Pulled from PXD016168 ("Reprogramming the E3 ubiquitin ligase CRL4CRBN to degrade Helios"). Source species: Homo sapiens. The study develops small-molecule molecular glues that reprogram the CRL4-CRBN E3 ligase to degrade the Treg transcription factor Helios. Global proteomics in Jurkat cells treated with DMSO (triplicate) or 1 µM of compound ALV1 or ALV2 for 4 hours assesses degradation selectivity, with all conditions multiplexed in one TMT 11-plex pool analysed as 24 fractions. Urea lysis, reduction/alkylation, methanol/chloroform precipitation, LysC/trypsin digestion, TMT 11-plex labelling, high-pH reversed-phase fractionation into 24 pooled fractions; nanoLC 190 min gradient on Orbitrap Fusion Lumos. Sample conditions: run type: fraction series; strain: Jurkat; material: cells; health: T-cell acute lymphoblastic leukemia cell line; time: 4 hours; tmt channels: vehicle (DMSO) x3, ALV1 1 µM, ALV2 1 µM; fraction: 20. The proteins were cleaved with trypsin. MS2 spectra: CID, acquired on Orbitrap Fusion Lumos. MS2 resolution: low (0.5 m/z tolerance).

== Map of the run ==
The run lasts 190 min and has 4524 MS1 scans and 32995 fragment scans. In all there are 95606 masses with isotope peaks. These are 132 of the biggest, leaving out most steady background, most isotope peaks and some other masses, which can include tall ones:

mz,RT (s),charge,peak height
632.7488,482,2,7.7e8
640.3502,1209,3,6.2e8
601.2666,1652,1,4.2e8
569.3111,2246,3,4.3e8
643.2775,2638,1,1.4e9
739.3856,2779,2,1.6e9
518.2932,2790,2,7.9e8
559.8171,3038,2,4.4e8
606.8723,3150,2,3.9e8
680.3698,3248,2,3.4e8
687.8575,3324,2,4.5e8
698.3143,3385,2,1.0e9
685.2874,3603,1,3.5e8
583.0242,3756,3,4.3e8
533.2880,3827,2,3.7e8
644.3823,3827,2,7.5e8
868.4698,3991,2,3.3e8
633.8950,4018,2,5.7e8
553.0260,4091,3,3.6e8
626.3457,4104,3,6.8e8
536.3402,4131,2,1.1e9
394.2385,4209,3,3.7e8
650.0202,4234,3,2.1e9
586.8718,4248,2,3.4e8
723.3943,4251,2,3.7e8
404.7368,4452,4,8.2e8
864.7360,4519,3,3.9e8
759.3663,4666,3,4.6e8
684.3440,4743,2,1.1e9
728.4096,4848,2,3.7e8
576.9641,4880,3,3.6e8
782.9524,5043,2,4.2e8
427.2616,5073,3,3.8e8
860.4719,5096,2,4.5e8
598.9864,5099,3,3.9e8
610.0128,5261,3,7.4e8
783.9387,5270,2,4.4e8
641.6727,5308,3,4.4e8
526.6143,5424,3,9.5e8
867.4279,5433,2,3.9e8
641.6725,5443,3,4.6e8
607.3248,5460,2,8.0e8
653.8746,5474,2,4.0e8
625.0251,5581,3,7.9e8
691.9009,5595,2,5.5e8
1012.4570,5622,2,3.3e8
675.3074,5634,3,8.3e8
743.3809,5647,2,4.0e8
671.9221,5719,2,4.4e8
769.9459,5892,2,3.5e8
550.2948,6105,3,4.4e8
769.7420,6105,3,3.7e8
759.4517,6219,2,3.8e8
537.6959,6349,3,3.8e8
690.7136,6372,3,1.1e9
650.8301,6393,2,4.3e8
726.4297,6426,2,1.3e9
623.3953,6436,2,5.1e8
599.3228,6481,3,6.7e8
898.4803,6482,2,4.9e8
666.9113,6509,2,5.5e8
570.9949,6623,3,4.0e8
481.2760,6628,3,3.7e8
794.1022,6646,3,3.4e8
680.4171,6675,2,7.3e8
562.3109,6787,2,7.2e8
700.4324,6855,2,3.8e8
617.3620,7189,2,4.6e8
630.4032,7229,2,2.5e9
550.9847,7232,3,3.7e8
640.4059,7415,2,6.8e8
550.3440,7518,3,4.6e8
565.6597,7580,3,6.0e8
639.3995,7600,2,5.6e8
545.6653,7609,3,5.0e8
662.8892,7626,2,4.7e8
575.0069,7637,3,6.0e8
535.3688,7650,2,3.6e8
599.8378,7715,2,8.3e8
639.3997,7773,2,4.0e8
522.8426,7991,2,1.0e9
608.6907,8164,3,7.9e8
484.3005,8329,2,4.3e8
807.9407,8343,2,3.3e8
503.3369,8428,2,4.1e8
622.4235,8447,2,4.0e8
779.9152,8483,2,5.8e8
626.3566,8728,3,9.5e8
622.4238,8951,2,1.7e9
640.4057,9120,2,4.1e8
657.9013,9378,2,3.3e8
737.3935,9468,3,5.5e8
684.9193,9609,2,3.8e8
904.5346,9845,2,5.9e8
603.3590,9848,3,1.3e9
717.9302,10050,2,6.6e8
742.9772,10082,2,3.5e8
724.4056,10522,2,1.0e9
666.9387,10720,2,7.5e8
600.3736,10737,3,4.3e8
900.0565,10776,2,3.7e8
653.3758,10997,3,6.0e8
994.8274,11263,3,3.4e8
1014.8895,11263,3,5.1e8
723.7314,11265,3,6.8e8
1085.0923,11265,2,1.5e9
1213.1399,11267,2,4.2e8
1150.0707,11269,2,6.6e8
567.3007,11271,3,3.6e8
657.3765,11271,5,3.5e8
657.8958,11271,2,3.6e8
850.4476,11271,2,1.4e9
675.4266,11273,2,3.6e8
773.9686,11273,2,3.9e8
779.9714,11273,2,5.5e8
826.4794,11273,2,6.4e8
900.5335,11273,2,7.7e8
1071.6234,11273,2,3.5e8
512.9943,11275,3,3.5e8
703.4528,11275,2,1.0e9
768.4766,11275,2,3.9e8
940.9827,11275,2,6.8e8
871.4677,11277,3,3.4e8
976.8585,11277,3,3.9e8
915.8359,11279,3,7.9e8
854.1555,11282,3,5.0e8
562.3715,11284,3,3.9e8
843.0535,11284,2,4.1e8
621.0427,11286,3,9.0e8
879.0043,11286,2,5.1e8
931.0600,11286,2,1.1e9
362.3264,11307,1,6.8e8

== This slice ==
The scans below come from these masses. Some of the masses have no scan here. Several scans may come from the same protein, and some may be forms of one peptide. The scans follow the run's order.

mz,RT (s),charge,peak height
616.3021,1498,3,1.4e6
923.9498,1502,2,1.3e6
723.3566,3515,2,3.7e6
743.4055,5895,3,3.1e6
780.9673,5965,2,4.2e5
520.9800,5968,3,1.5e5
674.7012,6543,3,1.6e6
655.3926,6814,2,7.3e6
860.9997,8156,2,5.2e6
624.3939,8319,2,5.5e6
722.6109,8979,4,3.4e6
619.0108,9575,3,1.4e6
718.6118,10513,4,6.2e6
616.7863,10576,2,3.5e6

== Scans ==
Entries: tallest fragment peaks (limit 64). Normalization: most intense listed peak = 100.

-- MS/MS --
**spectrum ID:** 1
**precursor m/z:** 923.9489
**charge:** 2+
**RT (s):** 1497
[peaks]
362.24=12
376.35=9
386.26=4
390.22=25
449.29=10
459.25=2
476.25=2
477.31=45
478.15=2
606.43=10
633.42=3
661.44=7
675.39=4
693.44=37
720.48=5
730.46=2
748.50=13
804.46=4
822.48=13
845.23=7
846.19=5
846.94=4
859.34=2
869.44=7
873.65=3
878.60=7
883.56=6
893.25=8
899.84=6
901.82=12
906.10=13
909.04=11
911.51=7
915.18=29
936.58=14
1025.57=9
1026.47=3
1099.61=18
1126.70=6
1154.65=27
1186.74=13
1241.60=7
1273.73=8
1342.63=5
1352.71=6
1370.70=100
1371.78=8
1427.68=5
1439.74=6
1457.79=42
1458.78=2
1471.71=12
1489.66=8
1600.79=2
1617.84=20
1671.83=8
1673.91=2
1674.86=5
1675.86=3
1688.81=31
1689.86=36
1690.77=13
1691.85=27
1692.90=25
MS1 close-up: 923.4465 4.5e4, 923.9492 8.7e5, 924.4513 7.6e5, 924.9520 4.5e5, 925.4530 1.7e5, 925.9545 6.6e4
Peak labels: 362.24 (a1), 376.35 (y1), 390.22 (b1), 449.29 (a2), 459.25 (b2-H2O), 477.31 (b2 or y2), 606.43 (y3), 633.42 (a4), 661.44 (b4), 675.39 (y4-H2O), 693.44 (y4), 730.46 (b5-H2O), 748.50 (b5), 804.46 (y5-H2O), 822.48 (y5), 883.56 (a6), 911.51 (b6), 915.18 (prec-H2O++), 936.58 (y6), 1025.57 (b7), 1026.47 (b7 iso1), 1099.61 (y7), 1154.65 (b8), 1186.74 (y8), 1241.60 (b9), 1273.73 (y9), 1342.63 (a10), 1370.70 (y10), 1371.78 (y10 iso1), 1439.74 (y11-H2O), 1457.79 (y11), 1458.78 (y11 iso1), 1471.71 (b11)
Leading candidate: [TMT6plex]-C[Carbamidomethyl]SPSSYNESETK[TMT6plex]
Probability: 0.99
Protein: Kinesin-1 heavy chain (KIF5B, P33176)

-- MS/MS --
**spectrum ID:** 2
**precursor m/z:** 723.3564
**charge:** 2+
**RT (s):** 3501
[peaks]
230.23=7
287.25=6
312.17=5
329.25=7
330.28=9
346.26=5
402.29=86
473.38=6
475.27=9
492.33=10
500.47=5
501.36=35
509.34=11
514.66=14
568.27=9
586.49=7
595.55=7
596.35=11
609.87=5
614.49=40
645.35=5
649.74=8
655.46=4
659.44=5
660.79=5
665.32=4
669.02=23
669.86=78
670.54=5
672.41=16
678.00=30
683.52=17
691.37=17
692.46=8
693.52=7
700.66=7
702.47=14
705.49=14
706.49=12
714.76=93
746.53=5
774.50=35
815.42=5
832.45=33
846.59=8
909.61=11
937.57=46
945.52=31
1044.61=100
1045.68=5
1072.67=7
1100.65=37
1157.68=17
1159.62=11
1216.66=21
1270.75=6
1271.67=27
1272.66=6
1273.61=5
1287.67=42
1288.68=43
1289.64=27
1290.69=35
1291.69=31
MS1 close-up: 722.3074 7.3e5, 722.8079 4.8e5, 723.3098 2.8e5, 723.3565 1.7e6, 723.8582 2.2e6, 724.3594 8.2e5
Peak labels: 287.25 (b1), 329.25 (y3-NH3), 346.26 (y3), 402.29 (b2), 492.33 (y4-NH3), 501.36 (b3), 509.34 (y4), 586.49 (a4), 596.35 (b4-H2O), 614.49 (b4), 655.46 (y5-NH3), 672.41 (y5), 714.76 (prec-H2O++), 746.53 (a5), 774.50 (b5), 815.42 (y6-NH3), 832.45 (y6), 909.61 (a6), 937.57 (b6), 945.52 (y7), 1044.61 (y8), 1045.68 (y8 iso1), 1072.67 (a7), 1100.65 (b7), 1157.68 (b8), 1159.62 (y9), 1271.67 (b9), 1272.66 (b9 iso1)
Leading candidate: [TMT6plex]-GDVIC[Carbamidomethyl]YYGNR
Probability: 0.99
Protein: Transport and Golgi organization protein 2 homolog (TANGO2, Q6ICL3)

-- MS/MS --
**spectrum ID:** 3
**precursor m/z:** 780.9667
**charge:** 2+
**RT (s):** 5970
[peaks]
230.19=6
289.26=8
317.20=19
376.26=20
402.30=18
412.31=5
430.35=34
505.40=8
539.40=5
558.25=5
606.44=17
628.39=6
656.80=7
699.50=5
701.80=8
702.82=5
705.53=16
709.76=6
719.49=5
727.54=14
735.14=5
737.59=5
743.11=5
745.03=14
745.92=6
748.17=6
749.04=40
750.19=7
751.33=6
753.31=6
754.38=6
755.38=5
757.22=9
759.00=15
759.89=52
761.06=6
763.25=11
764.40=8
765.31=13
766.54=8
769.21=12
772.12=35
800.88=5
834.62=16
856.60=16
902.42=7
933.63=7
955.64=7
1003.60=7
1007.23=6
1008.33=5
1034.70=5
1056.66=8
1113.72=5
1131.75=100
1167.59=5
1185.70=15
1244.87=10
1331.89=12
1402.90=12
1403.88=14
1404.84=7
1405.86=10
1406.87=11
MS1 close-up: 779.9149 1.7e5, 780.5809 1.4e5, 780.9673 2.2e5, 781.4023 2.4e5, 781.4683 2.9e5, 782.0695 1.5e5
Peak labels: 289.26 (a1), 317.20 (b1), 376.26 (y1), 402.30 (a2), 412.31 (b2-H2O), 430.35 (b2), 505.40 (y2), 606.44 (y3), 628.39 (b4), 699.50 (a5), 705.53 (y4), 727.54 (b5), 772.12 (prec-H2O++), 834.62 (y5), 856.60 (b6), 933.63 (y6), 955.64 (b7), 1034.70 (y7), 1056.66 (b8), 1113.72 (y8-H2O), 1131.75 (y8), 1185.70 (b9), 1244.87 (y9)
Leading candidate: [TMT6plex]-SLPTVEVTEK[TMT6plex]
Probability: 0.99
Protein: Centrosomal protein of 128 kDa (CEP128, Q6ZU80)

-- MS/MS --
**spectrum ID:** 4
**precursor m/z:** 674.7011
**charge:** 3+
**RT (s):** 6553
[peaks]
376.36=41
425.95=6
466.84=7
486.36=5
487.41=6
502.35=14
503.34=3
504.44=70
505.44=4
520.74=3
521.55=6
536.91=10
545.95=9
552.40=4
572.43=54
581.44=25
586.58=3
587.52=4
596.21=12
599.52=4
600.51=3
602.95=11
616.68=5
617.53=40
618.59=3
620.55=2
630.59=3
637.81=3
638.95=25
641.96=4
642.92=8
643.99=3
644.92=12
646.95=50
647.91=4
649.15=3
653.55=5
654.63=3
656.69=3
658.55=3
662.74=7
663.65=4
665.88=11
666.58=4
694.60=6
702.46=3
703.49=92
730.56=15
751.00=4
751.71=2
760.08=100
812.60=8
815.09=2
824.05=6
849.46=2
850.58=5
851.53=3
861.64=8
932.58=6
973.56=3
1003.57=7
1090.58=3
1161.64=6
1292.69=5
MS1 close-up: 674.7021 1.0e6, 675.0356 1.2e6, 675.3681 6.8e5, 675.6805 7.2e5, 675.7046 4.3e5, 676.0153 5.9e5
Peak labels: 376.36 (y1), 486.36 (y2-H2O), 487.41 (y2-NH3), 502.35 (b9++), 504.44 (y2), 505.44 (y2 iso1), 536.91 (b10-H2O++ or y8-H2O++), 545.95 (y8++ or b10++), 572.43 (b3-H2O or b11-H2O++), 581.44 (b11++), 599.52 (y3-H2O), 602.95 (y10++), 617.53 (y3), 618.59 (y3 iso1), 646.95 (b12++), 703.49 (b13++), 730.56 (y4), 751.00 (b14-H2O++), 760.08 (b14++), 824.05 (b15++), 861.64 (y5), 1003.57 (b9), 1090.58 (b10), 1161.64 (b11), 1292.69 (b12)
Leading candidate: [TMT6plex]-SIC[Carbamidomethyl]NGGGGASAMLIQK[TMT6plex]
Probability: 0.99
Protein: Acetyl-CoA acetyltransferase, mitochondrial (ACAT1, P24752)

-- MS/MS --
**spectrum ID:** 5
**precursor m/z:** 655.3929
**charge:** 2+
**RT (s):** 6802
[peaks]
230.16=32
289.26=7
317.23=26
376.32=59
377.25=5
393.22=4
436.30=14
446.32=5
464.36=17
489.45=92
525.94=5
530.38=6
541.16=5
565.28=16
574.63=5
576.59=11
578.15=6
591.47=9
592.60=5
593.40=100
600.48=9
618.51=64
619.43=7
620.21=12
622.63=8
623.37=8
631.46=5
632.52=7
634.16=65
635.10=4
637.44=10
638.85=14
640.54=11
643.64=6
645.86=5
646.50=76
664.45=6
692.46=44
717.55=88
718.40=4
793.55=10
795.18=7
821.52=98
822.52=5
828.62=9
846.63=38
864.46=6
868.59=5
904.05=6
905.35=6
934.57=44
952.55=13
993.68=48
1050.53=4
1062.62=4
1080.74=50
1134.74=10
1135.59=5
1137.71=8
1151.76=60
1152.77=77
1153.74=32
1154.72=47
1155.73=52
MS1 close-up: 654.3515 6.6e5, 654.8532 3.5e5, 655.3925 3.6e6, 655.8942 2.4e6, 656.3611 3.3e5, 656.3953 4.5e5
Peak labels: 289.26 (a1), 317.23 (b1), 376.32 (y1), 377.25 (y1 iso1), 436.30 (a2), 446.32 (b2-H2O), 464.36 (b2), 489.45 (y2), 565.28 (a3), 593.40 (b3), 600.48 (y3-H2O), 618.51 (y3), 619.43 (y3 iso1), 646.50 (prec-H2O++), 664.45 (a4), 692.46 (b4), 717.55 (y4), 718.40 (y4 iso1), 793.55 (a5), 821.52 (b5), 822.52 (b5 iso1), 828.62 (y5-H2O), 846.63 (y5), 934.57 (b6), 993.68 (y6)
Leading candidate: [TMT6plex]-SFEVELK[TMT6plex]
Probability: 0.99
Protein: Kelch-like protein 7 (KLHL7, Q8IXQ5)

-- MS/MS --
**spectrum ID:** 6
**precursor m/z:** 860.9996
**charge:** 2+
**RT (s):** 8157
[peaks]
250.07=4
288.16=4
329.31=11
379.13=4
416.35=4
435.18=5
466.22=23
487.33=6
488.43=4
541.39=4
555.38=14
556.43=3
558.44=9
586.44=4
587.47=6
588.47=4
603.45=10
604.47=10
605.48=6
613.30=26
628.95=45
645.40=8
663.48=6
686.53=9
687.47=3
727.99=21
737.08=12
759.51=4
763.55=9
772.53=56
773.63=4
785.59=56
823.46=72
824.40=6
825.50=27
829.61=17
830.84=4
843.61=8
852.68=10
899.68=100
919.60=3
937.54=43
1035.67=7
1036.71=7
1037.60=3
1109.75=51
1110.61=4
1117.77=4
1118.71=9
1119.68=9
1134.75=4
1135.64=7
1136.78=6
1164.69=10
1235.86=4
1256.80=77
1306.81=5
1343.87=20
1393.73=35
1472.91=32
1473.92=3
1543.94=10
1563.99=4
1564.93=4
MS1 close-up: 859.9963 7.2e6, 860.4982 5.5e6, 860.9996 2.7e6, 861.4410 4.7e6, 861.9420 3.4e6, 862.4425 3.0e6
Peak labels: 466.22 (y6-H2O++), 487.33 (b2), 645.40 (a4), 772.53 (b5), 773.63 (b5 iso1), 919.60 (b6), 1119.68 (y8 or b8)
Leading candidate: [TMT6plex]-QEDAVFEAILK[TMT6plex]
Probability: 0.40
Other contenders: [TMT6plex]-K[TMT6plex]RNTC[Carbamidomethyl]DLLSR (0.20)
Protein: Kelch-like protein 10 (KLHL10, Q6JEL2), if the peptide is right

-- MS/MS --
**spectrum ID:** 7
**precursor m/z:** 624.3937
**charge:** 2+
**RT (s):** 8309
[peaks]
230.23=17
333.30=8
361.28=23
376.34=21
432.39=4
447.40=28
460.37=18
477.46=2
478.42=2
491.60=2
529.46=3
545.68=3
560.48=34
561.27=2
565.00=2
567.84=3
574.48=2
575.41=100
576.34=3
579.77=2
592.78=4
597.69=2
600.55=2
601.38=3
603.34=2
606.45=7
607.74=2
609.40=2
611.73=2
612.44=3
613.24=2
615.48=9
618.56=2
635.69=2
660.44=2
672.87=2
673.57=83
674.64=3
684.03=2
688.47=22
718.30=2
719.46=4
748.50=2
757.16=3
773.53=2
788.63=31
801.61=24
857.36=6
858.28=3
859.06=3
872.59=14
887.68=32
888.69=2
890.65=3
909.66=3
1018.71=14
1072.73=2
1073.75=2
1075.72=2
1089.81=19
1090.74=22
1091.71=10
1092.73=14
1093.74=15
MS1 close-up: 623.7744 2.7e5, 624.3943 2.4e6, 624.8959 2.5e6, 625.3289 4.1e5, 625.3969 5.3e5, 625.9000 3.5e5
Peak labels: 333.30 (a1), 361.28 (b1), 376.34 (y1), 432.39 (a2), 447.40 (y2), 460.37 (b2), 560.48 (y3), 575.41 (b3), 576.34 (b3 iso1), 615.48 (prec-H2O++), 673.57 (y4), 674.64 (y4 iso1), 688.47 (b4), 788.63 (y5), 801.61 (b5), 872.59 (b6), 887.68 (y6), 888.69 (y6 iso1)
Leading candidate: [TMT6plex]-MVDILAK[TMT6plex]
Probability: 0.99
Protein: Kelch-like protein 7 (KLHL7, Q8IXQ5)

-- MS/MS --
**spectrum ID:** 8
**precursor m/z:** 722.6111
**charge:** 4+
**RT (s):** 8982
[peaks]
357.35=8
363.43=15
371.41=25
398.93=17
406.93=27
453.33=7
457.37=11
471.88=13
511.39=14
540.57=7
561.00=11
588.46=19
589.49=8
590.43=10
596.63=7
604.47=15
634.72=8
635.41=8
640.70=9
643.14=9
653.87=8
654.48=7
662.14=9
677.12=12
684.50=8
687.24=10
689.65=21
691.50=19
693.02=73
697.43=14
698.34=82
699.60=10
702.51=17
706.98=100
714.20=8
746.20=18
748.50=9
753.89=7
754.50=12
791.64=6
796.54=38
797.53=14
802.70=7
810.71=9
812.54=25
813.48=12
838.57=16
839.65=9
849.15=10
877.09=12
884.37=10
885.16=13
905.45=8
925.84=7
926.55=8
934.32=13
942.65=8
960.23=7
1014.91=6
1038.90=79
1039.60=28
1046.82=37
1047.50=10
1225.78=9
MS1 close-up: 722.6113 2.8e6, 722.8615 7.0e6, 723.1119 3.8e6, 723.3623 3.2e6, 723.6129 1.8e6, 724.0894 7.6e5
Peak labels: 363.43 (b4++), 398.93 (b5++), 453.33 (y3), 457.37 (b2), 511.39 (b7++), 588.46 (b3), 589.49 (b3 iso1), 590.43 (y4), 596.63 (b9++), 643.14 (y10++), 653.87 (b10++), 689.65 (b11++), 691.50 (y5), 698.34 (y18+++), 699.60 (y11++), 746.20 (b12++), 791.64 (y13++), 796.54 (b5), 797.53 (b5 iso1), 802.70 (b13++), 838.57 (y6), 839.65 (y6 iso1), 849.15 (y14++ or y22+++), 905.45 (b22+++), 934.32 (y16++), 1046.82 (y18++)
Leading candidate: [TMT6plex]-NLMHAPQVADAILGNQM[Oxidation]FTHYDR
Probability: 0.99
Protein: Clathrin heavy chain 1 (CLTC, Q00610)

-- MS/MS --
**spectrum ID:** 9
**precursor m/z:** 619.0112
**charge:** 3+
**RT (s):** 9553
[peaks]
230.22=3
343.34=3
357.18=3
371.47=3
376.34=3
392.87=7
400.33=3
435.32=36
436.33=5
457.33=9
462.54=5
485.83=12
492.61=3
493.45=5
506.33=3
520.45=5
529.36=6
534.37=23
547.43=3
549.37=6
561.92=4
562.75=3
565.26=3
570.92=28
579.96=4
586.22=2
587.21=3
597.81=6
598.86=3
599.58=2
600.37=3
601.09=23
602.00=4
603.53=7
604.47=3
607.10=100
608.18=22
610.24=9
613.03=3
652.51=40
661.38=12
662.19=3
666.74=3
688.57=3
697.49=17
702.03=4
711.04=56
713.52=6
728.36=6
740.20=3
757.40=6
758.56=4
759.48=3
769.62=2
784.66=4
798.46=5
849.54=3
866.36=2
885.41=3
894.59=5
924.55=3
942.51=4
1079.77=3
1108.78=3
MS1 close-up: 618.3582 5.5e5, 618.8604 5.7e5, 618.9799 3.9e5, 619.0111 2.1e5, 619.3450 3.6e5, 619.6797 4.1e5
Peak labels: 435.32 (y3), 436.33 (y3 iso1), 457.33 (b7++), 485.83 (b8++), 534.37 (y4), 570.92 (b10-H2O++), 579.96 (b10++), 600.37 (b4), 652.51 (b11-H2O++), 661.38 (b11++), 697.49 (y5), 711.04 (b12++), 713.52 (b5), 784.66 (b6), 798.46 (y6), 885.41 (y7), 924.55 (y8-H2O), 942.51 (y8)
Leading candidate: [TMT6plex]-VISALAEGSTYVPYR
Probability: 0.99
Protein: Kinesin-1 heavy chain (KIF5B, P33176)

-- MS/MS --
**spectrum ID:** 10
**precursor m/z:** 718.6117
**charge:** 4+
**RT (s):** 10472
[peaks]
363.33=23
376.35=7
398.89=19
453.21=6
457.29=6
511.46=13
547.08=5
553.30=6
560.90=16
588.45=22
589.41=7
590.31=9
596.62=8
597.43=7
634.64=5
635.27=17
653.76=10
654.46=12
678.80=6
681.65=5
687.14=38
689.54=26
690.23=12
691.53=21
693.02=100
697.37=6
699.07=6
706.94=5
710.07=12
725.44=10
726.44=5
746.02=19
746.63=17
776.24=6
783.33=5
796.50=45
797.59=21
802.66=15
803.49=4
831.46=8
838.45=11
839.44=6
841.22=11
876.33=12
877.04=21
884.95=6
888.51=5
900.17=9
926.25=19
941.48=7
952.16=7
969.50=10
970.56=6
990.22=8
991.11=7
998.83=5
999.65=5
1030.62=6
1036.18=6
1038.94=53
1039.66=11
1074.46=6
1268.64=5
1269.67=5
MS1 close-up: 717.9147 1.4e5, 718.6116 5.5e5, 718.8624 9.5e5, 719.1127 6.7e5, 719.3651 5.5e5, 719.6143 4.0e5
Compared with scan 8, this peptide measures about 16.00 Da lighter. The peaks in common include scan 8's b7++, b9++, b11++, b12++, b13++, y3, y4 and y6. Moved by the same mass, divided by the ion's charge: that scan's b22+++ to 900.17, y16++ to 926.25, y18++ to 1038.94, y18+++ to 693.02.
Peak labels: 363.33 (b4++), 398.89 (b5++), 453.21 (y3), 457.29 (b2), 511.46 (b7++), 560.90 (b8++), 588.45 (b3), 589.41 (b3 iso1), 590.31 (y4), 596.62 (b9++), 689.54 (b11++), 691.53 (y5 or y11++), 693.02 (y18+++), 725.44 (b4), 726.44 (b4 iso1), 746.02 (b12++), 796.50 (b5), 797.59 (b5 iso1), 802.66 (b13++), 838.45 (y6), 839.44 (y6 iso1), 841.22 (y14++), 900.17 (b22+++), 926.25 (y16++), 952.16 (b16++), 969.50 (y7), 970.56 (y7 iso1), 990.22 (y17++), 1038.94 (y18++), 1268.64 (y10)
Leading candidate: [TMT6plex]-NLMHAPQVADAILGNQMFTHYDR
Probability: 0.99
Protein: Clathrin heavy chain 1 (CLTC, Q00610)

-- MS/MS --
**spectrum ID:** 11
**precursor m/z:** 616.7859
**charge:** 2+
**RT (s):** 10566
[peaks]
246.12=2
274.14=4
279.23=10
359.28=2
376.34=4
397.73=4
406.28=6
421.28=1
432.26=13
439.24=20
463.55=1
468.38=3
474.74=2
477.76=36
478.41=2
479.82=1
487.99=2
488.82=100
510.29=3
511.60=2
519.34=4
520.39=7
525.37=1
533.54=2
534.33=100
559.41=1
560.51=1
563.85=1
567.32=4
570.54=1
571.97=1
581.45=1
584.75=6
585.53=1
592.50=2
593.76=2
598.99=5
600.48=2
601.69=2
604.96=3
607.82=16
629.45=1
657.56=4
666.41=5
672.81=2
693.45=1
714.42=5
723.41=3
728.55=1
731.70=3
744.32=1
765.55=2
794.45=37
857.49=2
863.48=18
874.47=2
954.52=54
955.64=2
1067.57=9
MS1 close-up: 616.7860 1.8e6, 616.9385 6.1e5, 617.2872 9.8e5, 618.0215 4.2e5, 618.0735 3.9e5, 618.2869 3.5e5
Peak labels: 279.23 (y2), 439.24 (y3), 510.29 (y4), 519.34 (b2), 567.32 (y5), 607.82 (prec-H2O++), 666.41 (b3), 714.42 (y6), 723.41 (b4), 794.45 (b5), 954.52 (b6), 955.64 (b6 iso1), 1067.57 (b7)
Leading candidate: [TMT6plex]-EC[Carbamidomethyl]FGAC[Carbamidomethyl]LF
Probability: 0.99
Protein: Clathrin heavy chain 1 (CLTC, Q00610)

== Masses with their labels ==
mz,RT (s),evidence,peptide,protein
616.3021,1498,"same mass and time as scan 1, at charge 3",[TMT6plex]-C[Carbamidomethyl]SPSSYNESETK[TMT6plex],KIF5B
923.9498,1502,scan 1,[TMT6plex]-C[Carbamidomethyl]SPSSYNESETK[TMT6plex],KIF5B
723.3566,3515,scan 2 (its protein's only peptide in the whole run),[TMT6plex]-GDVIC[Carbamidomethyl]YYGNR,TANGO2 (rests on one peptide)
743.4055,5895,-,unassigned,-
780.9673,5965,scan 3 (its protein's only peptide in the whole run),[TMT6plex]-SLPTVEVTEK[TMT6plex],CEP128 (rests on one peptide)
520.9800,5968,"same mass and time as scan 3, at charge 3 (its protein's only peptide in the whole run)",[TMT6plex]-SLPTVEVTEK[TMT6plex],CEP128 (rests on one peptide)
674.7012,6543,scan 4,[TMT6plex]-SIC[Carbamidomethyl]NGGGGASAMLIQK[TMT6plex],ACAT1
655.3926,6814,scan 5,[TMT6plex]-SFEVELK[TMT6plex],KLHL7
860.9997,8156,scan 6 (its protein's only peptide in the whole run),[TMT6plex]-QEDAVFEAILK[TMT6plex] (only a guess),"KLHL10, if the peptide is right (rests on one peptide)"
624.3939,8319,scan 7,[TMT6plex]-MVDILAK[TMT6plex],KLHL7
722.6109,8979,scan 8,[TMT6plex]-NLMHAPQVADAILGNQM[Oxidation]FTHYDR,CLTC
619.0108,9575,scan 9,[TMT6plex]-VISALAEGSTYVPYR,KIF5B
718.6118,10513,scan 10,[TMT6plex]-NLMHAPQVADAILGNQMFTHYDR,CLTC
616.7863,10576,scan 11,[TMT6plex]-EC[Carbamidomethyl]FGAC[Carbamidomethyl]LF,CLTC

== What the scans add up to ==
- Scans 1 and 9: 2 peptides of Kinesin-1 heavy chain (KIF5B, P33176). These scans cover residues 264-278 and 302-313 of its 963 residues.
- Scans 5 and 7: 2 peptides of Kelch-like protein 7 (KLHL7, Q8IXQ5). These scans cover residues 82-88 and 226-232 of its 586 residues.
- Scans 8, 10 and 11: 2 peptides of Clathrin heavy chain 1 (CLTC, Q00610). These scans cover residues 588-610 and 1564-1571 of its 1675 residues.